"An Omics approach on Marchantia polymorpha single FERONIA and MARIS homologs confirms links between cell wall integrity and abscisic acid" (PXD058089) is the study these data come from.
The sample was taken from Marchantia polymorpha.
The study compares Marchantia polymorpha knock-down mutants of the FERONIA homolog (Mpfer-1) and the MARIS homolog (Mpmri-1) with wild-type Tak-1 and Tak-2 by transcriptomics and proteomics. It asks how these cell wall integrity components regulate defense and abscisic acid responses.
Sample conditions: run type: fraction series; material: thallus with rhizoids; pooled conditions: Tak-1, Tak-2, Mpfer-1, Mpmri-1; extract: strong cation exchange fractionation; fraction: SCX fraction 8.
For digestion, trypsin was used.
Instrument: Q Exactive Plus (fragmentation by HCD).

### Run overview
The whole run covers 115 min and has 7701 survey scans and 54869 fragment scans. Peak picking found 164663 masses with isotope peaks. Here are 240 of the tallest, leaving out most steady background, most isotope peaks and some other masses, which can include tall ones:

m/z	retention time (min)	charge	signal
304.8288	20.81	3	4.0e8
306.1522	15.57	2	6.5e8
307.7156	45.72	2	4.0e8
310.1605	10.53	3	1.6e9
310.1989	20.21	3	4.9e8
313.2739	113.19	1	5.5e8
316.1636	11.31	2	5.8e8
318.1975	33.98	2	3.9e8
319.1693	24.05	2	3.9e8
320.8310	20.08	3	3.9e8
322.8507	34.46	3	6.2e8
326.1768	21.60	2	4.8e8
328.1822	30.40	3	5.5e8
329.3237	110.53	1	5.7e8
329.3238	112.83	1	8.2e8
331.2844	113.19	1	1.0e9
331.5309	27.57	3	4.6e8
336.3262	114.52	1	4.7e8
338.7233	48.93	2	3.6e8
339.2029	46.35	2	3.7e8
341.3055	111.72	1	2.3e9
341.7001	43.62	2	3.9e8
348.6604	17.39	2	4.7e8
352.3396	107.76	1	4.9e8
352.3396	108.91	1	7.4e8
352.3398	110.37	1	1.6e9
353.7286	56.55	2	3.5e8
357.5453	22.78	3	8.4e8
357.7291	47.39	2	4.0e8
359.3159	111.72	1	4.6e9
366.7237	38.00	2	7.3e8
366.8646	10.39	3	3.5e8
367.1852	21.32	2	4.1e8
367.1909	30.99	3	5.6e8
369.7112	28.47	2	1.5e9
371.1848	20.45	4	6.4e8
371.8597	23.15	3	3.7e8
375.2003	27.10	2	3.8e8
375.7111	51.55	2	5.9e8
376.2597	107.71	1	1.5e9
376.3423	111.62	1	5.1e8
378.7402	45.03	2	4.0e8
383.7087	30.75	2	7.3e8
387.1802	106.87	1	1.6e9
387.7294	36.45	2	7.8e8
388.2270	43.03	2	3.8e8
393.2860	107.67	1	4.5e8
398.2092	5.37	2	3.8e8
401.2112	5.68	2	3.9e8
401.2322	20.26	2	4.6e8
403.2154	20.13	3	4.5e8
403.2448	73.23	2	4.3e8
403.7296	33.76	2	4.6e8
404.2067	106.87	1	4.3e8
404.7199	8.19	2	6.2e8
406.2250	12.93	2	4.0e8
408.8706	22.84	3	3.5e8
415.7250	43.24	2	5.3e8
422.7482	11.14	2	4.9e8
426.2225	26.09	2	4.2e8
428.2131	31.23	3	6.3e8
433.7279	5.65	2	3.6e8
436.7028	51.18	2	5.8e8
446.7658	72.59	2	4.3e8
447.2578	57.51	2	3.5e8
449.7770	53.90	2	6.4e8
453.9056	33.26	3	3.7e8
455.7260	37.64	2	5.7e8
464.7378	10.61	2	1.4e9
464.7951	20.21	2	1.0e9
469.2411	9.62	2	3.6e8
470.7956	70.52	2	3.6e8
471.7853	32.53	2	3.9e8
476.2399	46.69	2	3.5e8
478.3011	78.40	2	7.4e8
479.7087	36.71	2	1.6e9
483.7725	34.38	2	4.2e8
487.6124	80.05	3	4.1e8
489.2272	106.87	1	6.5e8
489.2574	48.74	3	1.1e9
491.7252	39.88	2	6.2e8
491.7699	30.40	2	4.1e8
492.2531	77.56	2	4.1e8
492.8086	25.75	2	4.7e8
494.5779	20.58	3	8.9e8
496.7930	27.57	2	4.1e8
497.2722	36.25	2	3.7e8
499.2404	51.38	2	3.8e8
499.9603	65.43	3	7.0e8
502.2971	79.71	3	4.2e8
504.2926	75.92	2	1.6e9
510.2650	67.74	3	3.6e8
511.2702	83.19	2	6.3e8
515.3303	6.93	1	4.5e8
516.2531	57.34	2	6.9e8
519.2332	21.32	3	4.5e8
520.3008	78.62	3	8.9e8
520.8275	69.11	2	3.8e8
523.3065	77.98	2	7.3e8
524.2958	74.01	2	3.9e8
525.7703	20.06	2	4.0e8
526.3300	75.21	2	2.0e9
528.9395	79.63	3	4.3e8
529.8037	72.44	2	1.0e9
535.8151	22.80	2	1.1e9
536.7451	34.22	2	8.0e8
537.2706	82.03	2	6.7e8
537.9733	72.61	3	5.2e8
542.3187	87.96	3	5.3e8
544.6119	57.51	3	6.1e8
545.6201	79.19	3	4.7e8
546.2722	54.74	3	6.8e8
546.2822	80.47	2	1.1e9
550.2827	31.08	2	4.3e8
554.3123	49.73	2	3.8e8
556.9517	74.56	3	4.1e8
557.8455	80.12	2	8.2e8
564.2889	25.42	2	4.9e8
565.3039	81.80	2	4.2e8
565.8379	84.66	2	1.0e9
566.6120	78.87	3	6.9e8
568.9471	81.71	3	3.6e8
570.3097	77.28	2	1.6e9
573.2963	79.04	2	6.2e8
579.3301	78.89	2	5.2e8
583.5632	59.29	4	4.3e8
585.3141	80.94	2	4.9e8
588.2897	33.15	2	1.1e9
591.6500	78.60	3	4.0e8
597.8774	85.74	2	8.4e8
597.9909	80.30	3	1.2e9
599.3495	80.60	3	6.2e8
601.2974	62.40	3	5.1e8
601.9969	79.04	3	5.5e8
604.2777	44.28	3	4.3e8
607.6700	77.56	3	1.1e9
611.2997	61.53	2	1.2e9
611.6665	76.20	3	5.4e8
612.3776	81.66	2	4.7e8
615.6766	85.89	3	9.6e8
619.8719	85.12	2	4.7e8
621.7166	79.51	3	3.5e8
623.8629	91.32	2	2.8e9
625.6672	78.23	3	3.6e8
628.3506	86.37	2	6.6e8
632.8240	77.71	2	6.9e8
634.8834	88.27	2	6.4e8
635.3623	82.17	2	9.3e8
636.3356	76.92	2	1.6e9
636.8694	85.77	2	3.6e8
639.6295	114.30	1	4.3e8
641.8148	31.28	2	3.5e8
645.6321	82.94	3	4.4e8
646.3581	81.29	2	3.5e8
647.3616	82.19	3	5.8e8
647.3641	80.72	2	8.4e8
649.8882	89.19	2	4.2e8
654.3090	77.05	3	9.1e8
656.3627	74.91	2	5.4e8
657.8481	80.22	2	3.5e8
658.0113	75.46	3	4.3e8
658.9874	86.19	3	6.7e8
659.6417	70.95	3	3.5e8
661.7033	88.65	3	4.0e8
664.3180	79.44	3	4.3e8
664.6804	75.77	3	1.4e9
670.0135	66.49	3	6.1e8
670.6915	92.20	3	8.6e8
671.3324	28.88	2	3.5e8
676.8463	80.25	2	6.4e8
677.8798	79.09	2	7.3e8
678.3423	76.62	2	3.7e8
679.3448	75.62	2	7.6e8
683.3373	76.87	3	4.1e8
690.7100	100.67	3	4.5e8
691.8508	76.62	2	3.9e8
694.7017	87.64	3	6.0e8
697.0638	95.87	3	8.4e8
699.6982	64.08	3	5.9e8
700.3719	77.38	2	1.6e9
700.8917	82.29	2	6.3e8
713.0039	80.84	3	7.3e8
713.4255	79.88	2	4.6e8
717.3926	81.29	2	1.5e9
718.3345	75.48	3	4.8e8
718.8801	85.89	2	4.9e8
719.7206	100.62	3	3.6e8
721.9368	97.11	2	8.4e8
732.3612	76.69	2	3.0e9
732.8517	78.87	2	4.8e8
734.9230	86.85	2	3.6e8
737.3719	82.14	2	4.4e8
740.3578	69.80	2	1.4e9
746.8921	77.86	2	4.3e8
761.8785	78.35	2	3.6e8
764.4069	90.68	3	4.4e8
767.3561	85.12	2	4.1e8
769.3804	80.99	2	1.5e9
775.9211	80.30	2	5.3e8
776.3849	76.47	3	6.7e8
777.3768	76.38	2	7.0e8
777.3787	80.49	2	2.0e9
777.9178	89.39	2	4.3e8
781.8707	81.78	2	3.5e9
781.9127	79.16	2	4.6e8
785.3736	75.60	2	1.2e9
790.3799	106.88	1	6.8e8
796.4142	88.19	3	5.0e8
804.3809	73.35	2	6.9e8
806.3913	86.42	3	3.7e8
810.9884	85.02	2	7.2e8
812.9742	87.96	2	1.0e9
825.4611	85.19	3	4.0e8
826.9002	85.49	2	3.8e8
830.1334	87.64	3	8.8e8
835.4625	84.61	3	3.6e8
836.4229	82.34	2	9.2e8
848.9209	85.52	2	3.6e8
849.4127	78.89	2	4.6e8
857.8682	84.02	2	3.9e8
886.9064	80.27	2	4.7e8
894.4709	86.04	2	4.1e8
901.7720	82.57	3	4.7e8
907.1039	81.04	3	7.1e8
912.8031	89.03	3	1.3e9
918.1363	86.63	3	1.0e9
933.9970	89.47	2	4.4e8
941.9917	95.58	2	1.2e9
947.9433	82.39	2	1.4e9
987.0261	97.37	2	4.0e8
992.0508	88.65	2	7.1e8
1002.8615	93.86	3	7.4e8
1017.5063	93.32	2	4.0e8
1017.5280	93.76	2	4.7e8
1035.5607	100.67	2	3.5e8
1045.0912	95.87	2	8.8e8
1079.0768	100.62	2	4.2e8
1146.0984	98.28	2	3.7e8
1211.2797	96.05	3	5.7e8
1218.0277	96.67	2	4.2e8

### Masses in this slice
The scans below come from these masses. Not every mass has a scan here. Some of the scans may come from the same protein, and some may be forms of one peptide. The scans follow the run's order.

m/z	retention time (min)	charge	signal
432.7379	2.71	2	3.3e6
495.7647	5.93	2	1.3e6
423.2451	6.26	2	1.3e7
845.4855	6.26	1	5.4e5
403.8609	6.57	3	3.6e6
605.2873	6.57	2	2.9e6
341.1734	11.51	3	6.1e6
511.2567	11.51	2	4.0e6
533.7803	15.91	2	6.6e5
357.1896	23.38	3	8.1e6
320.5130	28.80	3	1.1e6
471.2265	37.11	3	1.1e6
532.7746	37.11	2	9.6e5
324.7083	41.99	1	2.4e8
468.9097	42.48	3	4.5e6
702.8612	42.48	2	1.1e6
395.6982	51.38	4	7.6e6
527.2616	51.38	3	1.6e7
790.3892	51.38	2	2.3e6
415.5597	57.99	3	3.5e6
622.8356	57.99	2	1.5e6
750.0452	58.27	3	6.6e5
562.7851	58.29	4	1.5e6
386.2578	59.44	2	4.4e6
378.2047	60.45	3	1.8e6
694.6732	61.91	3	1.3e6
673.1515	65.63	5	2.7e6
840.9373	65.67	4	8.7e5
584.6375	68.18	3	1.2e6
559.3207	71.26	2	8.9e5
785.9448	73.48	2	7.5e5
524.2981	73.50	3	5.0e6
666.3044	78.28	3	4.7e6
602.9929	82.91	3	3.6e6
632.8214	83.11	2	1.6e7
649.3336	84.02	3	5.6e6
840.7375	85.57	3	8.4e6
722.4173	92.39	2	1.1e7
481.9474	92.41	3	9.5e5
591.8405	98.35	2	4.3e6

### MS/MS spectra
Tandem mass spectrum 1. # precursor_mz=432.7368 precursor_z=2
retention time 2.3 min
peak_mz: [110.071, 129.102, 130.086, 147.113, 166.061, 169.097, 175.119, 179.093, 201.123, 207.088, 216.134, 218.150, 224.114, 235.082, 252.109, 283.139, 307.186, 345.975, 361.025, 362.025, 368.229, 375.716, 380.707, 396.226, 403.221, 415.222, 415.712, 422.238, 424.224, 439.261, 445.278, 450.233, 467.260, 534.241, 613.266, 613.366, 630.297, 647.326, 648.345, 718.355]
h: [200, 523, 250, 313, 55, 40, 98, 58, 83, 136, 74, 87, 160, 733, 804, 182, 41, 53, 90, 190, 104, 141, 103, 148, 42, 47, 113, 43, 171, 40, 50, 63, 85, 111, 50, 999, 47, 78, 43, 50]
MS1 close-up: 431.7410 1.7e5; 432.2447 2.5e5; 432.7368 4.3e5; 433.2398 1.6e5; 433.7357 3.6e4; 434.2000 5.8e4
Fragment ions: 110.07 (imm H), 129.10 (y1-H2O), 130.09 (y1-NH3), 147.11 (y1), 169.10 (internal PA), 201.12 (y2-NH3), 218.15 (y2), 224.11 (a2), 235.08 (b2-NH3), 252.11 (b2), 283.14 (internal PAN), 307.19 (y6++), 375.72 (y7++), 396.23 (internal PANL), 424.22 (p-NH3++), 445.28 (y4), 467.26 (internal PANLA), 534.24 (b5), 613.37 (y6), 630.30 (b6-NH3), 647.33 (b6)
Proposed peptide: NHPANLAK
Confidence: 99%
Other contenders: none in contention
Protein: PB1 domain-containing protein (AXG93_2528s2100, A0A176WRB9)

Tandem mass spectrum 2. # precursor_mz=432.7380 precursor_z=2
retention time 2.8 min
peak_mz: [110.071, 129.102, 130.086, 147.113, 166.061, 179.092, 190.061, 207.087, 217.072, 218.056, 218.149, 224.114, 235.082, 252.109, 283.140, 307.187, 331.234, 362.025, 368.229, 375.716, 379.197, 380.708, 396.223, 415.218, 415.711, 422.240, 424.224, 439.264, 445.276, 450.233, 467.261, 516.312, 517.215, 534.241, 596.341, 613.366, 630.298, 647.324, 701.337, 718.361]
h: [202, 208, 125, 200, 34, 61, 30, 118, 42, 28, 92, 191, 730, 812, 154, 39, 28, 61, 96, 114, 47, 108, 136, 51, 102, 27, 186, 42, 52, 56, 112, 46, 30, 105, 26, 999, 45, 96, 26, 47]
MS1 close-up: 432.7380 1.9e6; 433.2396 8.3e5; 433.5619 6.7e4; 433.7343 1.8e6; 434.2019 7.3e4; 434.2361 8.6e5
The same precursor as scan 1. Shared peaks include scan 1's b5, b6, y1, y2, y4, y6, y6++ and y7++.
Fragment ions: 110.07 (imm H), 129.10 (y1-H2O), 130.09 (y1-NH3), 147.11 (y1), 218.15 (y2), 224.11 (a2), 235.08 (b2-NH3), 252.11 (b2), 283.14 (internal PAN), 307.19 (y6++), 331.23 (y3), 375.72 (y7++), 396.22 (internal PANL), 424.22 (p-NH3++), 445.28 (y4), 467.26 (internal PANLA), 516.31 (y5), 517.22 (b5-NH3), 534.24 (b5), 596.34 (y6-NH3), 613.37 (y6), 630.30 (b6-NH3), 647.32 (b6), 701.34 (b7-NH3), 718.36 (b7)
Proposed peptide: NHPANLAK
Confidence: 99%
Other contenders: none in contention
Protein: PB1 domain-containing protein (AXG93_2528s2100, A0A176WRB9)

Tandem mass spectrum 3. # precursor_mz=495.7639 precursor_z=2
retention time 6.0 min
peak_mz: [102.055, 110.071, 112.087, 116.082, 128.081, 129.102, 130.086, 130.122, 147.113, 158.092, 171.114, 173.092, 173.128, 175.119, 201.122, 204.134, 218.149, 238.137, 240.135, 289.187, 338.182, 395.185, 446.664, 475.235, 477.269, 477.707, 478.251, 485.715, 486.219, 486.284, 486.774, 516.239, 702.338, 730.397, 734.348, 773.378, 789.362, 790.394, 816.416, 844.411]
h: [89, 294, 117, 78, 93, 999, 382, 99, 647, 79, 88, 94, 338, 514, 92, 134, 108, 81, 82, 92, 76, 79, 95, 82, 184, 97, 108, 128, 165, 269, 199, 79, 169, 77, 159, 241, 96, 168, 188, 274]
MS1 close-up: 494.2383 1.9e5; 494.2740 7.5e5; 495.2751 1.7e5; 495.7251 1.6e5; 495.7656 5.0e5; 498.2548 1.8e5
Fragment ions: 102.06 (imm E), 112.09 (imm R-NH3), 129.10 (y1-H2O), 130.09 (y1-NH3), 147.11 (y1), 173.13 (a2), 201.12 (b2), 218.15 (y2), 289.19 (y3), 702.34 (b6), 773.38 (b7), 790.39 (y7), 816.42 (a8), 844.41 (b8)
Proposed peptide: SISREEAAK
Confidence: 75%
Other contenders: anything else 25%
Protein: PB1 domain-containing protein (AXG93_2528s2100, A0A176WRB9), if the peptide is right

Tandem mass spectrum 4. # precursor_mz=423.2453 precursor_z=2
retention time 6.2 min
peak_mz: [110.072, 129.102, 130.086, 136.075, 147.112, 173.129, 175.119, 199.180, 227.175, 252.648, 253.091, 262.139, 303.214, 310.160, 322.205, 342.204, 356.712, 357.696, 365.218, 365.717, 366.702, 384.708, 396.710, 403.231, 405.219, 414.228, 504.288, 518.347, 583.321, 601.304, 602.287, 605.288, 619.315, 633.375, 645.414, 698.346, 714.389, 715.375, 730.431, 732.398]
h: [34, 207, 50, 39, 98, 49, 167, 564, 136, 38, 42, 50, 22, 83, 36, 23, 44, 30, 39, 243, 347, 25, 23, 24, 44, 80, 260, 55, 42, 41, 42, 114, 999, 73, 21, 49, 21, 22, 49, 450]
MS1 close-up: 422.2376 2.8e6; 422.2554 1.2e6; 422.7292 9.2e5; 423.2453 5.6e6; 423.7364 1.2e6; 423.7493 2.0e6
Fragment ions: 175.12 (y1), 199.18 (a2), 227.18 (b2), 252.65 (y4++), 303.21 (y2), 310.16 (y5++), 342.20 (b3), 357.70 (y6-H2O++), 366.70 (y6++), 504.29 (y4), 601.30 (y5-H2O), 602.29 (y5-NH3), 619.32 (y5), 714.39 (y6-H2O), 715.38 (y6-NH3), 732.40 (y6)
Proposed peptide: ILDSNKR
Confidence: 99%
Other contenders: none in contention
Protein: Transportin-1 (AXG93_1487s1200, A0A176WNZ4)

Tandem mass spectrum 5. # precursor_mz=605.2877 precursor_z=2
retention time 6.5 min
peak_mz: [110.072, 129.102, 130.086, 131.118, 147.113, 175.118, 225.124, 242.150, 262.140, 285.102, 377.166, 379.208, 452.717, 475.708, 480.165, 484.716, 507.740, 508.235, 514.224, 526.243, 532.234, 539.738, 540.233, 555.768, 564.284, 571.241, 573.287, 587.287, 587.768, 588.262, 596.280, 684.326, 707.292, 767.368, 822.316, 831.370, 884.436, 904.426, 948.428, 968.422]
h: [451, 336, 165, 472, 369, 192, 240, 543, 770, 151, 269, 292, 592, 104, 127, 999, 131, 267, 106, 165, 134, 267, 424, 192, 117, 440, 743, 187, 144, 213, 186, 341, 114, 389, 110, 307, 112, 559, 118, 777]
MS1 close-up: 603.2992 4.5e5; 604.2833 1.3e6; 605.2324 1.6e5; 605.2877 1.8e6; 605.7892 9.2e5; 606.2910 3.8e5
Fragment ions: 110.07 (imm H), 129.10 (y1-H2O), 130.09 (y1-NH3), 147.11 (y1), 225.12 (b2-NH3), 242.15 (b2), 262.14 (y2), 285.10 (internal HM(+15.99)), 377.17 (y3), 379.21 (b3), 452.72 (y8-CH4SO++), 475.71 (y8-H2O++), 484.72 (y8++), 508.24 (b4-H2O), 514.22 (y4), 526.24 (b4), 532.23 (b9++), 539.74 (y9-H2O++), 540.23 (y9-NH3++), 571.24 (y5), 573.29 (p-CH4SO++), 596.28 (p-H2O++), 684.33 (y6), 767.37 (y7-CH4SO), 831.37 (y7), 884.44 (b8-CH4SO), 904.43 (y8-CH4SO), 948.43 (b8), 968.42 (y8)
Proposed peptide: IQHM(+15.99)LGHDDK
Confidence: 99%
Other contenders: none in contention
Protein: Dehydrin (MARPO_0055s0056, A0A2R6WVA7)

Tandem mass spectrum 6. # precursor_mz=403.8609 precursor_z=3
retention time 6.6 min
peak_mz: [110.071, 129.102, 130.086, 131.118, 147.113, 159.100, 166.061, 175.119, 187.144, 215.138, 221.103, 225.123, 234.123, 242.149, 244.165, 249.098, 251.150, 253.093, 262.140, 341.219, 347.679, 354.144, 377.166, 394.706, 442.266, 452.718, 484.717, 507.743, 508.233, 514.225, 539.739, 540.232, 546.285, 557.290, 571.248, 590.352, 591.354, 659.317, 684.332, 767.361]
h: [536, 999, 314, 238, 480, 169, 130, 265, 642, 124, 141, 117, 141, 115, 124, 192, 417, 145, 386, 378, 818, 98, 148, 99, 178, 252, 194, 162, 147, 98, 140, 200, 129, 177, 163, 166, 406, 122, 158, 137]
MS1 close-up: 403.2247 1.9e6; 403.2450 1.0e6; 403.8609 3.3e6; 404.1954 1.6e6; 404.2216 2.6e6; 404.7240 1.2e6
Same neutral mass as scan 5, at another charge and at about the same time. Recurring here: scan 5's b2, y1, y2, y3, y4, y5, y6 and y8++.
Fragment ions: 110.07 (imm H), 129.10 (y1-H2O), 130.09 (y1-NH3), 147.11 (y1), 225.12 (b2-NH3), 242.15 (b2), 262.14 (y2), 377.17 (y3), 452.72 (y8-CH4SO++), 484.72 (y8++), 508.23 (b4-H2O), 514.23 (y4), 539.74 (y9-H2O++), 540.23 (y9-NH3++), 571.25 (y5), 684.33 (y6)
Proposed peptide: IQHM(+15.99)LGHDDK
Confidence: 99%
Other contenders: none in contention
Protein: Dehydrin (MARPO_0055s0056, A0A2R6WVA7)

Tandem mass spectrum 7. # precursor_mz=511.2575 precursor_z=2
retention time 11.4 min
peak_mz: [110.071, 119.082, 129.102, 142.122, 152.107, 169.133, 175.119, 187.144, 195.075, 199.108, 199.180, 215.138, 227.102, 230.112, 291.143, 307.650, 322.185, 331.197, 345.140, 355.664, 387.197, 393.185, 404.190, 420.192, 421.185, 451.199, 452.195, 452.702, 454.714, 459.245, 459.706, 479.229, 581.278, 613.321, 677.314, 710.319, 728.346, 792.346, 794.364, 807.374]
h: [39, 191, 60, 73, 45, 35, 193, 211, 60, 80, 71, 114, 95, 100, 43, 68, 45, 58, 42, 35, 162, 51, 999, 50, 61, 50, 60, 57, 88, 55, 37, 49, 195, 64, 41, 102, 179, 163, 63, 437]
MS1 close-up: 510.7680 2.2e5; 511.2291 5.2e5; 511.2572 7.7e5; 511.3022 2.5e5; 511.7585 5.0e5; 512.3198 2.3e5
Fragment ions: 110.07 (imm H), 175.12 (y1), 187.14 (a2), 199.11 (internal TP), 215.14 (b2), 227.10 (internal PE), 291.14 (y5++), 355.66 (y6++), 387.20 (y3), 404.19 (y7++), 421.19 (internal PEGH), 454.71 (y8++), 581.28 (y5), 710.32 (y6), 807.37 (y7)
Proposed peptide: LTPEGHPDR
Confidence: 99%
Other contenders: none in contention
Protein: PB1 domain-containing protein (AXG93_2528s2100, A0A176WRB9)
Probable co-eluting peptide: TQDAM(+15.99)HFR (2+, m/z 511.23): 230.11 (b2), 322.19 (y2), 345.14 (b3), 459.25 (y3), 677.31 (y5), 792.35 (y6)

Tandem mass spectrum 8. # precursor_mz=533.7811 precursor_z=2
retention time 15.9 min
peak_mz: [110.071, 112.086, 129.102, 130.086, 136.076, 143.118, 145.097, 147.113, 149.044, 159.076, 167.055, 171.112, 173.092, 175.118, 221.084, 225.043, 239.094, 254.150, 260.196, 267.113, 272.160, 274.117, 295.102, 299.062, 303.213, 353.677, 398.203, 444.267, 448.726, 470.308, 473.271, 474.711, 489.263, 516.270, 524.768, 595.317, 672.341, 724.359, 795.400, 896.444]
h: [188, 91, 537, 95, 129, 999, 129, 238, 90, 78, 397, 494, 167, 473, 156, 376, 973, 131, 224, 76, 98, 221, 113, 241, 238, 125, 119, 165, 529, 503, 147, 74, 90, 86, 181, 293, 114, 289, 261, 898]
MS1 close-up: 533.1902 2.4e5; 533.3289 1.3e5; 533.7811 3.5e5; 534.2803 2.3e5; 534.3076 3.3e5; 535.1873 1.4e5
Fragment ions: 112.09 (imm R-NH3), 136.08 (imm Y), 143.12 (a2), 145.10 (internal TA-CO), 171.11 (b2), 173.09 (internal TA), 175.12 (y1), 254.15 (b3-H2O), 272.16 (b3), 303.21 (y2), 353.68 (y5-H2O++), 398.20 (y6++), 448.73 (y7++), 524.77 (p-H2O++), 595.32 (y4), 724.36 (y5), 795.40 (y6), 896.44 (y7)
Proposed peptide: AVTAEYEKR
Confidence: 99%
Other contenders: none in contention
Protein: TATA element modulatory factor 1 TATA binding domain-containing protein (MARPO_0013s0180, A0A2R6XIP2)

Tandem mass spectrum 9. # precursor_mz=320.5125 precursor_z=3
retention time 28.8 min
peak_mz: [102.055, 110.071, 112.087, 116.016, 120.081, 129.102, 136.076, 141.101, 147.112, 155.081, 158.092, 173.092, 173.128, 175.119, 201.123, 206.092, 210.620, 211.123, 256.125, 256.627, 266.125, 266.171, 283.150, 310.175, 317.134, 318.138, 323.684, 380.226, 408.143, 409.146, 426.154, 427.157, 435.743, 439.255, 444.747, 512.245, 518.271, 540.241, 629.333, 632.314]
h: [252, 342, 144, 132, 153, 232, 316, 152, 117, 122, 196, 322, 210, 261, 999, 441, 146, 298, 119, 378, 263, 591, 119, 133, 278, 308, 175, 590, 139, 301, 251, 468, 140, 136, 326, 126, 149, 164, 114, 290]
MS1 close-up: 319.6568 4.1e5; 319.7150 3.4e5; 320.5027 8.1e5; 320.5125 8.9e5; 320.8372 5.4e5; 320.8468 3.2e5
Fragment ions: 102.06 (imm E), 112.09 (imm R-NH3), 158.09 (y1-NH3), 173.09 (a2), 175.12 (y1), 266.17 (y4++), 323.68 (y5++), 380.23 (y6++), 435.74 (y7-H2O++), 444.75 (y7++), 629.33 (y5-NH3)
Proposed peptide: AELDSLRR
Confidence: 90%
Other contenders: none in contention
Protein: TATA element modulatory factor 1 TATA binding domain-containing protein (MARPO_0013s0180, A0A2R6XIP2)

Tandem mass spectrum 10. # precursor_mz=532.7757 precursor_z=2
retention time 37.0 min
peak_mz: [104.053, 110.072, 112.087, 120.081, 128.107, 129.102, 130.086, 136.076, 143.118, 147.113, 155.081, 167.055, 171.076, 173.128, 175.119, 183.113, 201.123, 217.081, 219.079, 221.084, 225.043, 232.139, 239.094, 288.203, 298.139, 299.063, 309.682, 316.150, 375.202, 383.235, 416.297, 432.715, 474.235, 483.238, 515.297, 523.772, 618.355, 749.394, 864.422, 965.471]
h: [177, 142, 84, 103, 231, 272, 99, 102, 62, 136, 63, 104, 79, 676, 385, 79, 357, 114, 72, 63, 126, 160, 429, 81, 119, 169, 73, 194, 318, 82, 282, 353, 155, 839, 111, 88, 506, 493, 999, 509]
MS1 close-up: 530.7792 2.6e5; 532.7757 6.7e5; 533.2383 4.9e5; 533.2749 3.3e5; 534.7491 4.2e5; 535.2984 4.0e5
Fragment ions: no ion series assigned
Proposed peptide: no peptide assigned

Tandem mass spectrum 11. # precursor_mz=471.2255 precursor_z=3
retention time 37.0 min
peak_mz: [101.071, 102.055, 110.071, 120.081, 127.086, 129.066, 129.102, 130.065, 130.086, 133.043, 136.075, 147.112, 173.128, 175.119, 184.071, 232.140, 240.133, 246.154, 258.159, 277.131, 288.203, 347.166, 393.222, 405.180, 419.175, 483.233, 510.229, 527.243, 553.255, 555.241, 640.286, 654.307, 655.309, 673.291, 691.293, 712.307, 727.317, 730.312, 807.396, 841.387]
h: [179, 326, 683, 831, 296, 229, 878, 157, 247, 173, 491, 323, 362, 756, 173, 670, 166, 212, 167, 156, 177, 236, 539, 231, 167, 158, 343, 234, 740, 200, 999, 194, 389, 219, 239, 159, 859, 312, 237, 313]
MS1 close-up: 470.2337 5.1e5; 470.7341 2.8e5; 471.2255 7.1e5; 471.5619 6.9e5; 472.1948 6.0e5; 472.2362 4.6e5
Fragment ions: 101.07 (a1), 102.06 (imm E), 120.08 (b2-H2O++), 133.04 (imm C(cam)), 175.12 (y1), 240.13 (b2-NH3), 246.15 (y2), 277.13 (y4++), 393.22 (y3), 510.23 (b9++), 553.26 (y4), 555.24 (b5-NH3), 640.29 (y5), 727.32 (y6)
Proposed peptide: QKEGELSSC(+57.02)FAR
Confidence: 99%
Other contenders: none in contention
Protein: TATA element modulatory factor 1 TATA binding domain-containing protein (MARPO_0013s0180, A0A2R6XIP2)

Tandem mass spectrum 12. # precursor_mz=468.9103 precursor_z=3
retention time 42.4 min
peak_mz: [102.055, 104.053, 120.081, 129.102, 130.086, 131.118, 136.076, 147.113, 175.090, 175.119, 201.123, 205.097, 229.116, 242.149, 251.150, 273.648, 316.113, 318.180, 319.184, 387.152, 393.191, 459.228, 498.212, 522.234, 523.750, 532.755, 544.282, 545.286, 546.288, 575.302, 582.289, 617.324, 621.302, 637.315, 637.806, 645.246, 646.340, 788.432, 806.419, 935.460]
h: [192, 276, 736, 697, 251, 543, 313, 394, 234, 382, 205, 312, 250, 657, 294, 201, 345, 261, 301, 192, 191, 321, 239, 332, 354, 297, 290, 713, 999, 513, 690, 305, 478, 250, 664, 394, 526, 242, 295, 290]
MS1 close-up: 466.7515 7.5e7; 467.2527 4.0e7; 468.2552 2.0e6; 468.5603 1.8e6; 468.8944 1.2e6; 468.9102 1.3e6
Fragment ions: 102.06 (imm E), 104.05 (imm M), 175.12 (y1), 242.15 (b2), 316.11 (internal EEG), 393.19 (y3), 459.23 (y8-H2O++), 522.23 (y4), 523.75 (y9-H2O++), 532.76 (y9++), 582.29 (y10++), 621.30 (y5), 637.32 (y11-H2O++), 637.81 (y11-NH3++), 806.42 (y7), 935.46 (y8)
Proposed peptide: LQVEEGKVESMR
Confidence: 99%
Other contenders: none in contention
Protein: TATA element modulatory factor 1 TATA binding domain-containing protein (MARPO_0013s0180, A0A2R6XIP2)
Probable co-eluting peptide: LHC(+57.02)SM(+15.99)LAEDAIK (3+, m/z 468.56): 147.11 (y1), 251.15 (b2), 498.21 (b4), 575.30 (y5), 645.25 (b5), 646.34 (y6)

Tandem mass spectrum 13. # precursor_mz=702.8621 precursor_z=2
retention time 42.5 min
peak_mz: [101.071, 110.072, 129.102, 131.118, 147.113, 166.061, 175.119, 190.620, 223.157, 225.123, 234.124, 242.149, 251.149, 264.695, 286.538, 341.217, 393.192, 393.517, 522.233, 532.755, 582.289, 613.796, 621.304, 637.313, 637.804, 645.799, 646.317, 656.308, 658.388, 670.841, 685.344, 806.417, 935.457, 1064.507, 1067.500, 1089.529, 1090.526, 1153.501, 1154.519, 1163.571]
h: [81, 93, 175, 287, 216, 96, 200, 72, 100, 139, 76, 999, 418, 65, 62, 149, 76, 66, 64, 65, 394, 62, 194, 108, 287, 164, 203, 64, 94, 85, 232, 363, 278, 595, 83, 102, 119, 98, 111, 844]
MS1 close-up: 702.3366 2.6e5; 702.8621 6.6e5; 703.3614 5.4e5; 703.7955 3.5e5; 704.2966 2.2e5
Same neutral mass as scan 12, in a different charge state and at about the same time. Shared peaks include that scan's y1, y3, y4, y5, y7, y8, y9++ and y10++.
Fragment ions: 101.07 (imm Q), 175.12 (y1), 225.12 (b2-NH3), 242.15 (b2), 341.22 (b3), 393.19 (y3), 522.23 (y4), 532.76 (y9++), 582.29 (y10++), 621.30 (y5), 637.31 (y11-H2O++), 637.80 (y11-NH3++), 646.32 (y11++), 806.42 (y7), 935.46 (y8), 1064.51 (y9), 1163.57 (y10)
Proposed peptide: LQVEEGKVESMR
Confidence: 99%
Other contenders: none in contention
Protein: TATA element modulatory factor 1 TATA binding domain-containing protein (MARPO_0013s0180, A0A2R6XIP2)

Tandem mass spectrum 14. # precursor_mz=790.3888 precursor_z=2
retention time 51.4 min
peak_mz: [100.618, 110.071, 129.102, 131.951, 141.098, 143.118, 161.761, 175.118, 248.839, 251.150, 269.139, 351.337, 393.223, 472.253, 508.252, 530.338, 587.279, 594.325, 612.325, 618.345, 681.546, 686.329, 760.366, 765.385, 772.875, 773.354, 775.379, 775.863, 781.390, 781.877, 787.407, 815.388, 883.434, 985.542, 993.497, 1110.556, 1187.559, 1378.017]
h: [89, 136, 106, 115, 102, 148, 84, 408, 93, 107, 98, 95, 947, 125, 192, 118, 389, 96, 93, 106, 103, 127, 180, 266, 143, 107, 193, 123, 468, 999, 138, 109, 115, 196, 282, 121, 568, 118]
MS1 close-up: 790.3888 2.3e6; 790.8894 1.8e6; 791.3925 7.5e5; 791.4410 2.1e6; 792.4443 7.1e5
Fragment ions: 175.12 (y1), 393.22 (y3), 472.25 (b4), 508.25 (y4), 587.28 (b5), 765.39 (y6), 781.39 (p-H2O++), 781.88 (p-NH3++), 815.39 (b7), 993.50 (y8), 1187.56 (b10)
Proposed peptide: SIRDDVEKEDAFR
Confidence: 99%
Other contenders: none in contention
Protein: Transportin-1 (AXG93_1487s1200, A0A176WNZ4)

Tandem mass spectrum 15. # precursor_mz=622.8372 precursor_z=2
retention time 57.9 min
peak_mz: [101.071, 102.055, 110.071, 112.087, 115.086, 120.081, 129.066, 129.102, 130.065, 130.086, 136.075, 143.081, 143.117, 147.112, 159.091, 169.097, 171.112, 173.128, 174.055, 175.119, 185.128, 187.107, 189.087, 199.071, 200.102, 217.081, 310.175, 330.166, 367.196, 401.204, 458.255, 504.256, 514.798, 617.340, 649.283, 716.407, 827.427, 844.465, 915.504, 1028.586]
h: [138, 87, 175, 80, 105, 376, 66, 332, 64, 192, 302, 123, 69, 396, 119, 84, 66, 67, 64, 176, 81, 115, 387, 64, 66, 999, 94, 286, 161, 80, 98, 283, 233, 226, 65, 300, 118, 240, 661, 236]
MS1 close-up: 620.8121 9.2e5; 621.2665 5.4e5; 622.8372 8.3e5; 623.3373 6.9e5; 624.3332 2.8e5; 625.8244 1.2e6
Fragment ions: 101.07 (imm Q), 102.06 (imm E), 110.07 (imm H), 129.10 (y1-H2O), 130.09 (y1-NH3), 136.08 (imm Y), 147.11 (y1), 185.13 (internal IA), 189.09 (a2), 199.07 (b2-H2O), 200.10 (internal AQ), 217.08 (b2), 310.18 (y2), 330.17 (b3), 367.20 (y3), 401.20 (b4), 458.26 (y8++), 504.26 (y4), 514.80 (y9++), 617.34 (y5), 716.41 (y6), 844.47 (y7), 915.50 (y8), 1028.59 (y9)
Proposed peptide: SEIAQVLHGYK
Confidence: 99%
Other contenders: none in contention
Protein: Transportin-1 (AXG93_1487s1200, A0A176WNZ4)

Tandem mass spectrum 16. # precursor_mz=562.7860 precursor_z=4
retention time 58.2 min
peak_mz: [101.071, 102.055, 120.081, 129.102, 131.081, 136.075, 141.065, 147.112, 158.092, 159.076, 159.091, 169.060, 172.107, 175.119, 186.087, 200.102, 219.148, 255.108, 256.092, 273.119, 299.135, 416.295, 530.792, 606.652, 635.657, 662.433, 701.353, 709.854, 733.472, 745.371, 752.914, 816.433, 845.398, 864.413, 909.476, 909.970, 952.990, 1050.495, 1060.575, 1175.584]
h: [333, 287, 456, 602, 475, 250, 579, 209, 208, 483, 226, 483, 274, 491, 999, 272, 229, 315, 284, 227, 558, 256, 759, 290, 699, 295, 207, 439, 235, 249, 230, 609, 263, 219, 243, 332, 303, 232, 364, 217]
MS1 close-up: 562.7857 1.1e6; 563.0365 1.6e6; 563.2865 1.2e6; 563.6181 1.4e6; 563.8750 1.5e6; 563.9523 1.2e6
Fragment ions: 102.06 (imm E), 120.08 (imm F), 131.08 (internal SA-CO), 141.07 (internal SA-H2O), 158.09 (a2), 159.08 (internal SA), 169.06 (b2-NH3), 175.12 (y1), 186.09 (b2), 255.11 (b3-H2O), 256.09 (b3-NH3), 273.12 (b3), 416.30 (y3), 530.79 (y9++), 606.65 (y17+++), 635.66 (y18+++), 662.43 (y5), 733.47 (y6), 816.43 (y15++), 909.48 (y17++), 909.97 (y17++ isotope), 952.99 (y18++), 1060.58 (y9), 1175.58 (y10)
Proposed peptide: ANSASGEGATKVDPDDAVFLKR
Confidence: 99%
Other contenders: none in contention
Protein: PB1 domain-containing protein (AXG93_2528s2100, A0A176WRB9)

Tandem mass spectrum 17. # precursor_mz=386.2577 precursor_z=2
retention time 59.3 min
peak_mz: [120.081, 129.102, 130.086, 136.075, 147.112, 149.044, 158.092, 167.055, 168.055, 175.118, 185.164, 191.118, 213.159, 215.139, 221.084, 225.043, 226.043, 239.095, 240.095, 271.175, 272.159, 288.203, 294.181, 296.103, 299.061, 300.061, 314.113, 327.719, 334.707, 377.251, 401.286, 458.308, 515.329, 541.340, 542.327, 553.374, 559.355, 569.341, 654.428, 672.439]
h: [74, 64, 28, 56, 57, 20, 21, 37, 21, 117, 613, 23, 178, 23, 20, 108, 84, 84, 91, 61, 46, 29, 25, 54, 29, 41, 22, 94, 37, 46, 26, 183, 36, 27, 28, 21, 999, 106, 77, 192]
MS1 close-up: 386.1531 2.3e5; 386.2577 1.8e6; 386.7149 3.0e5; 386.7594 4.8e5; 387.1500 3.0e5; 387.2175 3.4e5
Fragment ions: 158.09 (y1-NH3), 175.12 (y1), 185.16 (a2), 213.16 (b2), 215.14 (internal LT), 271.18 (y2-NH3), 272.16 (internal LTG), 288.20 (y2), 327.72 (y6-H2O++), 377.25 (p-H2O++), 401.29 (y3), 458.31 (y4), 541.34 (y5-H2O), 542.33 (y5-NH3), 559.36 (y5), 654.43 (y6-H2O), 672.44 (y6)
Proposed peptide: VLTGLLR
Confidence: 95%
Other contenders: none in contention
Protein: Transportin-1 (AXG93_1487s1200, A0A176WNZ4)

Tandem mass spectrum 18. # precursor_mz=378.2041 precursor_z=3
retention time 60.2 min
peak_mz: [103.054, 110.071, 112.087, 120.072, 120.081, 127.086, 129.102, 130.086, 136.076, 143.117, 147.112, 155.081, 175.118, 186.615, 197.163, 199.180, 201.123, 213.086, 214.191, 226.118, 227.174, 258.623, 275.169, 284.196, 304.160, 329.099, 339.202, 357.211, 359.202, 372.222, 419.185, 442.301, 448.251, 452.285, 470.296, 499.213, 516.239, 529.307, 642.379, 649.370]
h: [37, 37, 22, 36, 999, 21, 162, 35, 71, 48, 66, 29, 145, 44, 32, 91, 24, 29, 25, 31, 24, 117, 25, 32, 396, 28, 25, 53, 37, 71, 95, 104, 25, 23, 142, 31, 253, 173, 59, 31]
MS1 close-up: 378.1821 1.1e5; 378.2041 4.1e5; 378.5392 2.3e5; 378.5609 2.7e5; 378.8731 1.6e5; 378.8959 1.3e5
Fragment ions: 112.09 (imm R-NH3), 120.08 (imm F), 175.12 (y1), 213.09 (internal PD), 214.19 (a2), 258.62 (y4++), 304.16 (y2), 339.20 (b3-H2O), 357.21 (b3), 419.19 (y3), 442.30 (a4), 452.29 (b4-H2O), 470.30 (b4), 499.21 (y4-NH3), 516.24 (y4)
Proposed peptide: KLDIFPDER
Confidence: 99%
Other contenders: none in contention
Protein: TATA element modulatory factor 1 TATA binding domain-containing protein (MARPO_0013s0180, A0A2R6XIP2)

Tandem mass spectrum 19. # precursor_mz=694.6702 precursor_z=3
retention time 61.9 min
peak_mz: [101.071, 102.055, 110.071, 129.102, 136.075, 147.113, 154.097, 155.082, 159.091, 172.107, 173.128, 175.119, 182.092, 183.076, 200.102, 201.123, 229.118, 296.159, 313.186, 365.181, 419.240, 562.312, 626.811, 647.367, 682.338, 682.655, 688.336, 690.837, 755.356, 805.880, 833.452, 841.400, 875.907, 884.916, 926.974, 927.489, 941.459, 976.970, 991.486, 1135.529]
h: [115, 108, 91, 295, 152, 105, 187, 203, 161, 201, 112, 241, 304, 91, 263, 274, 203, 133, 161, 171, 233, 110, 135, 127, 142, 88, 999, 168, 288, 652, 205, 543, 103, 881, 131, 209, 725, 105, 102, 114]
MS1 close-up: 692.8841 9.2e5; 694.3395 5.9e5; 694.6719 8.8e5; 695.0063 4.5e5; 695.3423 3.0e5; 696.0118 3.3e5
Fragment ions: 101.07 (a1), 102.06 (imm E), 136.08 (imm Y), 172.11 (a2), 173.13 (internal LS-CO), 175.12 (y1), 182.09 (b2-H2O), 183.08 (b2-NH3), 200.10 (b2), 201.12 (internal LS), 296.16 (b3-NH3), 313.19 (b3), 419.24 (y3), 626.81 (y10++), 688.34 (p-H2O+++), 690.84 (y11++), 755.36 (y12++), 805.88 (y13++), 841.40 (y14++), 875.91 (y15-H2O++), 884.92 (y15++), 941.46 (y16++), 976.97 (y17++)
Proposed peptide: QALSATEQQAAYREDMLR at M+1
Confidence: 90%
Other contenders: none in contention
Protein: TATA element modulatory factor 1 TATA binding domain-containing protein (MARPO_0013s0180, A0A2R6XIP2)

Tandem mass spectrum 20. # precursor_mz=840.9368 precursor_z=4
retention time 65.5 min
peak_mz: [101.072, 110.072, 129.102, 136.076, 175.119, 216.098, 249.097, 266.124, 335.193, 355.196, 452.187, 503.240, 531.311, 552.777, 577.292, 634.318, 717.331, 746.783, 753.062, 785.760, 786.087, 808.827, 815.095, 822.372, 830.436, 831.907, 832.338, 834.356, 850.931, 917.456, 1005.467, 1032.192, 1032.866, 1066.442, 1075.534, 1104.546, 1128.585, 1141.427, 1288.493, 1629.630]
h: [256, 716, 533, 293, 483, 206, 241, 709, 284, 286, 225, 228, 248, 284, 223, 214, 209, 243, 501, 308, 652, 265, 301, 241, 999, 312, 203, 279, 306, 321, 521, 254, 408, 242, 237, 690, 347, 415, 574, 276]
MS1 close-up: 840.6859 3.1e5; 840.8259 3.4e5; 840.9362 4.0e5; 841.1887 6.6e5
Fragment ions: 101.07 (imm Q), 110.07 (imm H), 129.10 (y1-H2O), 249.10 (b2-NH3), 266.12 (b2), 335.19 (y3), 355.20 (internal PEK), 452.19 (b4), 503.24 (b9++), 531.31 (y5), 552.78 (b10++), 577.29 (y10++), 785.76 (y21+++), 786.09 (y21+++ isotope), 815.10 (b22+++), 830.44 (y15++), 850.93 (b15++), 917.46 (y8), 1005.47 (b9), 1032.19 (y28+++), 1104.55 (b10), 1128.59 (y20++)
Proposed peptide: HQADKPNVDVPEKIEPPAIQHVQEEPVSTK at M+1
Confidence: 90%
Other contenders: none in contention
Protein: TATA element modulatory factor 1 TATA binding domain-containing protein (MARPO_0013s0180, A0A2R6XIP2)

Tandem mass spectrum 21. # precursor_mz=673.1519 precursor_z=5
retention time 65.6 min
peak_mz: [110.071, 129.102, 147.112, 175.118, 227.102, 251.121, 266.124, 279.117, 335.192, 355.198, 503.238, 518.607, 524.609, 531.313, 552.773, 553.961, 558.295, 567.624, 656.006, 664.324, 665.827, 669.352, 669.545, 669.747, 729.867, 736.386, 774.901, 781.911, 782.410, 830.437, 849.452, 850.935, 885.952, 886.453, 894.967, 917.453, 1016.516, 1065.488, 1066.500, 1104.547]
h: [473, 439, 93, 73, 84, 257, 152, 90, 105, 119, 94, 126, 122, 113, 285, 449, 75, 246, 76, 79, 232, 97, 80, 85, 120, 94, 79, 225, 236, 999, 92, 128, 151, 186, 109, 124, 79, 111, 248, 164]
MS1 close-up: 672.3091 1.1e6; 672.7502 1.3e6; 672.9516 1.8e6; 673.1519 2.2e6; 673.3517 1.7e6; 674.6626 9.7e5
Fragment ions: 110.07 (imm H), 129.10 (y1-H2O), 147.11 (y1), 227.10 (internal PE), 266.12 (b2), 335.19 (y3), 355.20 (internal PEK), 503.24 (b9++), 524.61 (b14+++), 531.31 (y5), 552.77 (b10++), 553.96 (y15+++), 567.62 (b15+++), 656.01 (b18+++), 665.83 (b12++), 729.87 (b13++), 736.39 (b20+++), 781.91 (y14++), 782.41 (y14++ isotope), 830.44 (y15++), 850.94 (b15++), 885.95 (y16-H2O++), 886.45 (y16-NH3++), 894.97 (y16++), 917.45 (y8), 1016.52 (y9), 1104.55 (b10)
Proposed peptide: HQADKPNVDVPEKIEPPAIQHVQEEPVSTK at M+2
Confidence: 99%
Other contenders: none in contention
Protein: TATA element modulatory factor 1 TATA binding domain-containing protein (MARPO_0013s0180, A0A2R6XIP2)

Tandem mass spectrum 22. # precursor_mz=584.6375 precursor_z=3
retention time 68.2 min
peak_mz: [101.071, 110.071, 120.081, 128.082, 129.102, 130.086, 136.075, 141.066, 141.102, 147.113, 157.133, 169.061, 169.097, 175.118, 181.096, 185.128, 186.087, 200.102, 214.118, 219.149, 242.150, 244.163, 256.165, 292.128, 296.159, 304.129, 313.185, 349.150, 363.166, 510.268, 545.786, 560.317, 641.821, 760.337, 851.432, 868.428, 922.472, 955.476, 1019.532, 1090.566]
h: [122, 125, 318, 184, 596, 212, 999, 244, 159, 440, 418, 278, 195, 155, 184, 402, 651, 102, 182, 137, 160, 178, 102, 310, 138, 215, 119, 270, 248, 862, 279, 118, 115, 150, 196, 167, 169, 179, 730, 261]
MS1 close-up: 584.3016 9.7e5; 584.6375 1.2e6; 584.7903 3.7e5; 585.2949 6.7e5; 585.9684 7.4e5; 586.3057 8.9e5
Fragment ions: 101.07 (imm Q), 110.07 (imm H), 129.10 (y1-H2O), 130.09 (y1-NH3), 136.08 (imm Y), 141.10 (internal AP-CO), 147.11 (y1), 157.13 (internal AI-CO), 169.06 (b2-NH3), 169.10 (internal AP), 185.13 (internal AI), 186.09 (b2), 200.10 (internal QA), 256.17 (internal AIA), 292.13 (internal YQ), 313.19 (internal QAI), 349.15 (b3), 363.17 (internal YQA), 510.27 (y8++), 545.79 (y9++), 560.32 (y4), 760.34 (internal PAYQHY), 851.43 (y6), 922.47 (y7), 1019.53 (y8), 1090.57 (y9)
Proposed peptide: ANYQAIAPAYQHYIK at M+1
Confidence: 99%
Other contenders: none in contention
Protein: Transportin-1 (AXG93_1487s1200, A0A176WNZ4)

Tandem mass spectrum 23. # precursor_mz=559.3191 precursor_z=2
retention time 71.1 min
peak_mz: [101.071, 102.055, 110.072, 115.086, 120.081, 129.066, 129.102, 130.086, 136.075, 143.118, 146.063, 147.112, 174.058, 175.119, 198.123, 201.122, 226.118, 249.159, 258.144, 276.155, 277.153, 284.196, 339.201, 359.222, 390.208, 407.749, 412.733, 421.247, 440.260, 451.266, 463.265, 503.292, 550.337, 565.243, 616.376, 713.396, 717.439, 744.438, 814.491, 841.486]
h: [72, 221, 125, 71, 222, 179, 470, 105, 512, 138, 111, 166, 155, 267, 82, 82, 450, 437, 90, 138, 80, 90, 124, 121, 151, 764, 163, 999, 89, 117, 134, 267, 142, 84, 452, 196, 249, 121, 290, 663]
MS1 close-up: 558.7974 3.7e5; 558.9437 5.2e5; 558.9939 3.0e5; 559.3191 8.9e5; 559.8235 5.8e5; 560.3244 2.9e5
Fragment ions: 101.07 (imm Q), 136.08 (imm Y), 175.12 (y1), 198.12 (internal PQ-CO), 226.12 (internal PQ), 249.16 (a2), 277.15 (b2), 339.20 (internal LPQ), 390.21 (y4), 412.73 (y8-NH3++), 421.25 (y8++), 503.29 (y5), 616.38 (y6), 744.44 (y7), 841.49 (y8)
Proposed peptide: YLPQLIASGR
Confidence: 90%
Other contenders: none in contention
Protein: Protein kinase domain-containing protein (AXG93_2121s1240, A0A176WBA4)

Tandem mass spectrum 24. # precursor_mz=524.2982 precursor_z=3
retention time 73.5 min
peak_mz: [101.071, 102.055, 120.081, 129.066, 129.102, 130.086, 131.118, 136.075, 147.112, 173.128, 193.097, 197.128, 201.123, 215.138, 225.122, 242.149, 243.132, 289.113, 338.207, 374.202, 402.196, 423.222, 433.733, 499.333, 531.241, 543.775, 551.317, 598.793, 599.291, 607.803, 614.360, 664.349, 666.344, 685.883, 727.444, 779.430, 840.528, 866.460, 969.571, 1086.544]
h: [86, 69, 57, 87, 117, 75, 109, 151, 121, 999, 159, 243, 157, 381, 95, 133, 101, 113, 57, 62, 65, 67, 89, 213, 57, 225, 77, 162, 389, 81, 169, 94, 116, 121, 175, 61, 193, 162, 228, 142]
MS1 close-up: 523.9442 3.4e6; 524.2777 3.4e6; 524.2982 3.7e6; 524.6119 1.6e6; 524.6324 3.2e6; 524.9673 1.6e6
Fragment ions: 102.06 (imm E), 129.10 (y1-H2O), 130.09 (y1-NH3), 147.11 (y1), 173.13 (a2), 201.12 (b2), 289.11 (internal SSN), 402.20 (internal ISSN), 499.33 (y4), 614.36 (y5), 685.88 (y12++), 727.44 (y6), 840.53 (y7), 969.57 (y8)
Proposed peptide: SISSNIEIIDVRPK
Confidence: 99%
Other contenders: none in contention
Protein: TATA element modulatory factor 1 TATA binding domain-containing protein (MARPO_0013s0180, A0A2R6XIP2)
Probable co-eluting peptide: EILQGYSIDKFEK (3+, m/z 523.94): 243.13 (b2), 423.22 (y3), 551.32 (y4), 666.34 (y5), 779.43 (y6), 866.46 (y7), 1086.54 (y9)

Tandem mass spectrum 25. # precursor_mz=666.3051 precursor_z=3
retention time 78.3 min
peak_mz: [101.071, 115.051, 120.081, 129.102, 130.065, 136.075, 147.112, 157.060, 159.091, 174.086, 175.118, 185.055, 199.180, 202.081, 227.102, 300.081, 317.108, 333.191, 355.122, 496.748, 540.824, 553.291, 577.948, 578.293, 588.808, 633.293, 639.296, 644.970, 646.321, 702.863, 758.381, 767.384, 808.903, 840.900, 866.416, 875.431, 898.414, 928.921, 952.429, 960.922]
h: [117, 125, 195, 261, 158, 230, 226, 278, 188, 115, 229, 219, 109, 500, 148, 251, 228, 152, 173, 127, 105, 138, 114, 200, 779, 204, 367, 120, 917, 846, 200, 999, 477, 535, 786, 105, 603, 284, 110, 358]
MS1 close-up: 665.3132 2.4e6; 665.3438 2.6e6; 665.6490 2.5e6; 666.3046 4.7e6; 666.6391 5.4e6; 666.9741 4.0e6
Fragment ions: 101.07 (imm Q), 120.08 (imm F), 174.09 (a2), 175.12 (y1), 185.06 (b2-NH3), 202.08 (b2), 300.08 (b3-NH3), 317.11 (b3), 496.75 (y7++), 553.29 (y8++), 588.81 (y9++), 644.97 (p-CH4SO+++), 646.32 (y10++), 702.86 (y11++), 758.38 (y12-H2O++), 767.38 (y12++), 808.90 (y13-CH4SO++), 840.90 (y13++), 866.42 (y14-CH4SO++), 898.41 (y14++)
Proposed peptide: SNDM(+15.99)ELDALREEFQQR
Confidence: 99%
Other contenders: none in contention
Protein: TATA element modulatory factor 1 TATA binding domain-containing protein (MARPO_0013s0180, A0A2R6XIP2)

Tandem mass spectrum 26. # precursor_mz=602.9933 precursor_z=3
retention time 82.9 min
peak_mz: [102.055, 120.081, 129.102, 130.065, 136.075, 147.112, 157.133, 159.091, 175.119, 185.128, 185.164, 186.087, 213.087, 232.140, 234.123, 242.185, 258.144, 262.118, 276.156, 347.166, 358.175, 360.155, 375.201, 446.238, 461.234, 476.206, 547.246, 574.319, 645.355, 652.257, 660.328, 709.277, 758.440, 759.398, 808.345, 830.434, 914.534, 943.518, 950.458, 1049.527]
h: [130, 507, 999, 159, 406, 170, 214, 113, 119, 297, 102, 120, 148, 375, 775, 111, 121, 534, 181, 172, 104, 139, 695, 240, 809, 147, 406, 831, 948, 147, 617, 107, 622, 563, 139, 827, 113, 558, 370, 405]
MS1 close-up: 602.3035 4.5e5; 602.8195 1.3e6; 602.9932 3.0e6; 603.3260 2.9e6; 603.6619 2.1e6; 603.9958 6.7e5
Fragment ions: 102.06 (imm E), 120.08 (imm F), 129.10 (y1-H2O), 136.08 (imm Y), 147.11 (y1), 242.19 (b2), 258.14 (y2-H2O), 276.16 (y2), 360.16 (internal PDF), 461.23 (y4), 574.32 (y5), 645.36 (y6), 652.26 (internal PDFYE), 709.28 (internal PDFYEG), 758.44 (y7), 914.53 (y9), 950.46 (b8), 1049.53 (b9)
Proposed peptide: IKPDFYEGVLALGQEK
Confidence: 99%
Other contenders: none in contention
Protein: PB1 domain-containing protein (AXG93_2528s2100, A0A176WRB9)

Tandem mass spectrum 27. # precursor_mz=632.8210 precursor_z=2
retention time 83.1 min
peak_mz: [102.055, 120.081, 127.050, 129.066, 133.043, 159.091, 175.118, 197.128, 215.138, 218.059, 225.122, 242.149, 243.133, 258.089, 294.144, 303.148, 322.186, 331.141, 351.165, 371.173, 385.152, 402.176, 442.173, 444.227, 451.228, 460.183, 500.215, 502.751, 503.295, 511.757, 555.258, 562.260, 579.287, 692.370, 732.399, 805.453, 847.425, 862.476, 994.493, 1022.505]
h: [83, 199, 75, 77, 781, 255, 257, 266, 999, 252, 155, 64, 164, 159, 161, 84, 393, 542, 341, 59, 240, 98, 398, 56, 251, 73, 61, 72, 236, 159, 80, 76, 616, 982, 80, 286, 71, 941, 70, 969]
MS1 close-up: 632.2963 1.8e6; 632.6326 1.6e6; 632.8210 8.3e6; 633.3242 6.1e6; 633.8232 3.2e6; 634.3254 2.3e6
Fragment ions: 102.06 (a1), 120.08 (imm F), 133.04 (imm C(cam)), 175.12 (y1), 215.14 (a2), 218.06 (internal C(+57.02)G), 225.12 (b2-H2O), 242.15 (internal LQ), 243.13 (b2), 322.19 (y2), 385.15 (b3-H2O), 442.17 (b4-H2O), 444.23 (internal IC(+57.02)GL), 451.23 (y3), 460.18 (b4), 502.75 (y8-H2O++), 511.76 (y8++), 555.26 (b5-H2O), 562.26 (y4-NH3), 579.29 (y4), 692.37 (y5), 805.45 (y6), 862.48 (y7), 1022.51 (y8)
Proposed peptide: EIC(+57.02)GLLQEFR
Confidence: 99%
Other contenders: none in contention
Protein: Transportin-1 (AXG93_1487s1200, A0A176WNZ4)
Probable co-eluting peptide: SGWAPC(+57.02)IEFDTQGAVTR (3+, m/z 632.30): 331.14 (b3), 402.18 (b4), 503.30 (y5), 732.40 (y7), 847.43 (y8), 994.49 (y9)

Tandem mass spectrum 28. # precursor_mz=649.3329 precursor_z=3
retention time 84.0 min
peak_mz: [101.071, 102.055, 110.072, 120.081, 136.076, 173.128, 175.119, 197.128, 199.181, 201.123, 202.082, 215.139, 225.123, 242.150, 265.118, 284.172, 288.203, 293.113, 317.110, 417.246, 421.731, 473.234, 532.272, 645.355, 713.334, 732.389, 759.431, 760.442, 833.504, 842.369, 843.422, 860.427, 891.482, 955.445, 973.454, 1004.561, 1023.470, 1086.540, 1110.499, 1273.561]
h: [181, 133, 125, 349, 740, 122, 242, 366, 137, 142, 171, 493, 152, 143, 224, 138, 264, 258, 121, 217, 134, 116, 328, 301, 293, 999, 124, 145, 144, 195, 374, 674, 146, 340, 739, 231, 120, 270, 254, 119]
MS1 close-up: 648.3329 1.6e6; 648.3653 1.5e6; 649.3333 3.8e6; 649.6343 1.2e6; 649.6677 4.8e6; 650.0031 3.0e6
Fragment ions: 101.07 (imm Q), 102.06 (a1), 173.13 (internal SL-CO), 175.12 (y1), 201.12 (internal SL), 242.15 (internal LQ), 288.20 (y2), 417.25 (y3), 532.27 (y4), 645.36 (y5), 732.39 (y6), 842.37 (b8-H2O), 843.42 (y7-NH3), 955.45 (b9-H2O), 973.45 (b9), 1086.54 (b10)
Proposed peptide: ESADRETALLQSLDELR
Confidence: 99%
Other contenders: none in contention
Protein: TATA element modulatory factor 1 TATA binding domain-containing protein (MARPO_0013s0180, A0A2R6XIP2)

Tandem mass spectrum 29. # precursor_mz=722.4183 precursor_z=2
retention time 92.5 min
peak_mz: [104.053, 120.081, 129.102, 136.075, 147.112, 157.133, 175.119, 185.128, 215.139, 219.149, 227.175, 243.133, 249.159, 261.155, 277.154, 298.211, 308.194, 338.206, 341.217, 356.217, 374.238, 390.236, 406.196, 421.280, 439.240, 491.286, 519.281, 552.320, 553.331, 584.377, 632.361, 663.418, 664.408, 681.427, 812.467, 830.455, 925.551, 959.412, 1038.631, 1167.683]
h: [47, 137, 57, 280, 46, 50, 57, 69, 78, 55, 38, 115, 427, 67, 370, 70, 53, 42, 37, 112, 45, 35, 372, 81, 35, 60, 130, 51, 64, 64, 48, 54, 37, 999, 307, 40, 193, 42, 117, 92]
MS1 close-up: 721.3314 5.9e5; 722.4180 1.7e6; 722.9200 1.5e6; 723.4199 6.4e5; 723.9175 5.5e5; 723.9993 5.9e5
Fragment ions: 104.05 (imm M), 129.10 (y1-H2O), 136.08 (imm Y), 147.11 (y1), 215.14 (internal LE-CO), 227.18 (internal IL), 243.13 (internal LE), 249.16 (a2), 261.16 (y2), 277.15 (b2), 308.19 (internal PPL), 338.21 (internal LEI-H2O), 341.22 (y6++), 356.22 (internal LEI), 374.24 (y3), 406.20 (b3), 421.28 (internal PPLI), 491.29 (a4), 519.28 (b4), 584.38 (y5), 632.36 (b5), 664.41 (y6-NH3), 681.43 (y6), 812.47 (y7), 925.55 (y8), 1038.63 (y9), 1167.68 (y10)
Proposed peptide: YLEILMPPLINK
Confidence: 99%
Other contenders: none in contention
Protein: Transportin-1 (AXG93_1487s1200, A0A176WNZ4)

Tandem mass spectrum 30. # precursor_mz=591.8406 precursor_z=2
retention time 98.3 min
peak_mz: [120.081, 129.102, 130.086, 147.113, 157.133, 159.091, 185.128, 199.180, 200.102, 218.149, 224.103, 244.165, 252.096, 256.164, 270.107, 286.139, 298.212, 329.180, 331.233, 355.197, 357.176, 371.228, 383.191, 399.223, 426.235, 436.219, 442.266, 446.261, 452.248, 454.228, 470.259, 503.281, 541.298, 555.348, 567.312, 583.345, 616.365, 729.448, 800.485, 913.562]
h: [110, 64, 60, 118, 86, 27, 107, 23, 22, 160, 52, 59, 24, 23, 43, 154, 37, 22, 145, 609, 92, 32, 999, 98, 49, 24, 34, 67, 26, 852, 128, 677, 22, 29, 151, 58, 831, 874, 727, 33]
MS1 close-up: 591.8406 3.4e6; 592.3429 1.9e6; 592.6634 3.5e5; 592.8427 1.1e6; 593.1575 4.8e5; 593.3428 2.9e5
Fragment ions: 129.10 (y1-H2O), 130.09 (y1-NH3), 147.11 (y1), 157.13 (internal AL-CO), 185.13 (internal AL), 218.15 (y2), 252.10 (b3-H2O), 256.16 (internal ALA), 270.11 (b3), 286.14 (internal LGD), 298.21 (internal LAL), 331.23 (y3), 355.20 (a4), 357.18 (internal GDLA), 383.19 (b4), 399.22 (internal LLGD), 426.24 (a5), 436.22 (b5-H2O), 446.26 (y4), 454.23 (b5), 503.28 (y5), 567.31 (b6), 616.37 (y6), 729.45 (y7), 800.49 (y8), 913.56 (y9)
Proposed peptide: (-17.03)-QSALALLGDLAK
Confidence: 99%
Other contenders: none in contention
Protein: Transportin-1 (AXG93_1487s1200, A0A176WNZ4)

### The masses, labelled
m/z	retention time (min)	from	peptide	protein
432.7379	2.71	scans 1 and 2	NHPANLAK	PB1 domain-containing protein (A0A176WRB9)
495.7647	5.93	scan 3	SISREEAAK (uncertain)	PB1 domain-containing protein (A0A176WRB9), if the peptide is right
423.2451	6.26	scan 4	ILDSNKR	Transportin-1 (A0A176WNZ4)
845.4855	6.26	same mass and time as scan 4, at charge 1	ILDSNKR	Transportin-1 (A0A176WNZ4)
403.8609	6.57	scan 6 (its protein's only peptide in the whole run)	IQHM(+15.99)LGHDDK	Dehydrin (A0A2R6WVA7) (rests on one peptide)
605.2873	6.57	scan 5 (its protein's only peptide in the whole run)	IQHM(+15.99)LGHDDK	Dehydrin (A0A2R6WVA7) (rests on one peptide)
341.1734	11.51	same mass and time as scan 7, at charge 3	LTPEGHPDR	PB1 domain-containing protein (A0A176WRB9)
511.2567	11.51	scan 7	LTPEGHPDR	PB1 domain-containing protein (A0A176WRB9)
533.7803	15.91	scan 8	AVTAEYEKR	TATA element modulatory factor 1 TATA binding domain-containing protein (A0A2R6XIP2)
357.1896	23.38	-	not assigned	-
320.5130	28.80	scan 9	AELDSLRR	TATA element modulatory factor 1 TATA binding domain-containing protein (A0A2R6XIP2)
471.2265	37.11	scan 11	QKEGELSSC(+57.02)FAR	TATA element modulatory factor 1 TATA binding domain-containing protein (A0A2R6XIP2)
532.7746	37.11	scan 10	not assigned	-
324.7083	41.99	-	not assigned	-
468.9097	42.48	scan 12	LQVEEGKVESMR	TATA element modulatory factor 1 TATA binding domain-containing protein (A0A2R6XIP2)
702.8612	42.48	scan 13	LQVEEGKVESMR	TATA element modulatory factor 1 TATA binding domain-containing protein (A0A2R6XIP2)
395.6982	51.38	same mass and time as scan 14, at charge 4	SIRDDVEKEDAFR	Transportin-1 (A0A176WNZ4)
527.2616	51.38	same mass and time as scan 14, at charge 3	SIRDDVEKEDAFR	Transportin-1 (A0A176WNZ4)
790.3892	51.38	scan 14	SIRDDVEKEDAFR	Transportin-1 (A0A176WNZ4)
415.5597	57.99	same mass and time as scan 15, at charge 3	SEIAQVLHGYK	Transportin-1 (A0A176WNZ4)
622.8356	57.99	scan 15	SEIAQVLHGYK	Transportin-1 (A0A176WNZ4)
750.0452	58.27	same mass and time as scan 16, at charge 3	ANSASGEGATKVDPDDAVFLKR	PB1 domain-containing protein (A0A176WRB9)
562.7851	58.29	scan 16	ANSASGEGATKVDPDDAVFLKR	PB1 domain-containing protein (A0A176WRB9)
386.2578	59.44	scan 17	VLTGLLR	Transportin-1 (A0A176WNZ4)
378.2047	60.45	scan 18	KLDIFPDER	TATA element modulatory factor 1 TATA binding domain-containing protein (A0A2R6XIP2)
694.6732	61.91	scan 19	QALSATEQQAAYREDMLR at M+1	TATA element modulatory factor 1 TATA binding domain-containing protein (A0A2R6XIP2)
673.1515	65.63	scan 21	HQADKPNVDVPEKIEPPAIQHVQEEPVSTK at M+2	TATA element modulatory factor 1 TATA binding domain-containing protein (A0A2R6XIP2)
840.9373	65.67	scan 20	HQADKPNVDVPEKIEPPAIQHVQEEPVSTK at M+1	TATA element modulatory factor 1 TATA binding domain-containing protein (A0A2R6XIP2)
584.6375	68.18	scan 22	ANYQAIAPAYQHYIK at M+1	Transportin-1 (A0A176WNZ4)
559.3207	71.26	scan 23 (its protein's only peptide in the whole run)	YLPQLIASGR	Protein kinase domain-containing protein (A0A176WBA4) (rests on one peptide)
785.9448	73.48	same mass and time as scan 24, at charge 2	SISSNIEIIDVRPK	TATA element modulatory factor 1 TATA binding domain-containing protein (A0A2R6XIP2)
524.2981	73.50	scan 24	SISSNIEIIDVRPK	TATA element modulatory factor 1 TATA binding domain-containing protein (A0A2R6XIP2)
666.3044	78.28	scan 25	SNDM(+15.99)ELDALREEFQQR	TATA element modulatory factor 1 TATA binding domain-containing protein (A0A2R6XIP2)
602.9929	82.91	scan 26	IKPDFYEGVLALGQEK	PB1 domain-containing protein (A0A176WRB9)
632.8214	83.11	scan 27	EIC(+57.02)GLLQEFR	Transportin-1 (A0A176WNZ4)
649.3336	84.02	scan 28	ESADRETALLQSLDELR	TATA element modulatory factor 1 TATA binding domain-containing protein (A0A2R6XIP2)
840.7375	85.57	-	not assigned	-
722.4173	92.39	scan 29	YLEILMPPLINK	Transportin-1 (A0A176WNZ4)
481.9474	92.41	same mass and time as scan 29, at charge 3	YLEILMPPLINK	Transportin-1 (A0A176WNZ4)
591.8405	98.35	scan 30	(-17.03)-QSALALLGDLAK	Transportin-1 (A0A176WNZ4)

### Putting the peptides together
- Scans 1, 2, 7, 16 and 26: 4 peptides of PB1 domain-containing protein (AXG93_2528s2100, A0A176WRB9). These scans cover residues 76-97, 127-135, 648-663 and 804-811 of its 965 residues. Scan 3 may belong here too.
- Scans 4, 14, 15, 17, 22, 27, 29 and 30: 8 peptides of Transportin-1 (AXG93_1487s1200, A0A176WNZ4). These scans cover residues 15-24, 78-92, 494-500, 502-508, 574-585, 695-706, 817-829 and 866-876 of its 905 residues.
- Scans 8, 9, 11, 12, 13, 18, 19, 20, 21, 24, 25 and 28: 10 peptides of TATA element modulatory factor 1 TATA binding domain-containing protein (MARPO_0013s0180, A0A2R6XIP2). These scans cover residues 93-122, 192-205, 271-279, 363-378, 459-470, 530-564, 738-746, 848-859 and 896-903 of its 954 residues.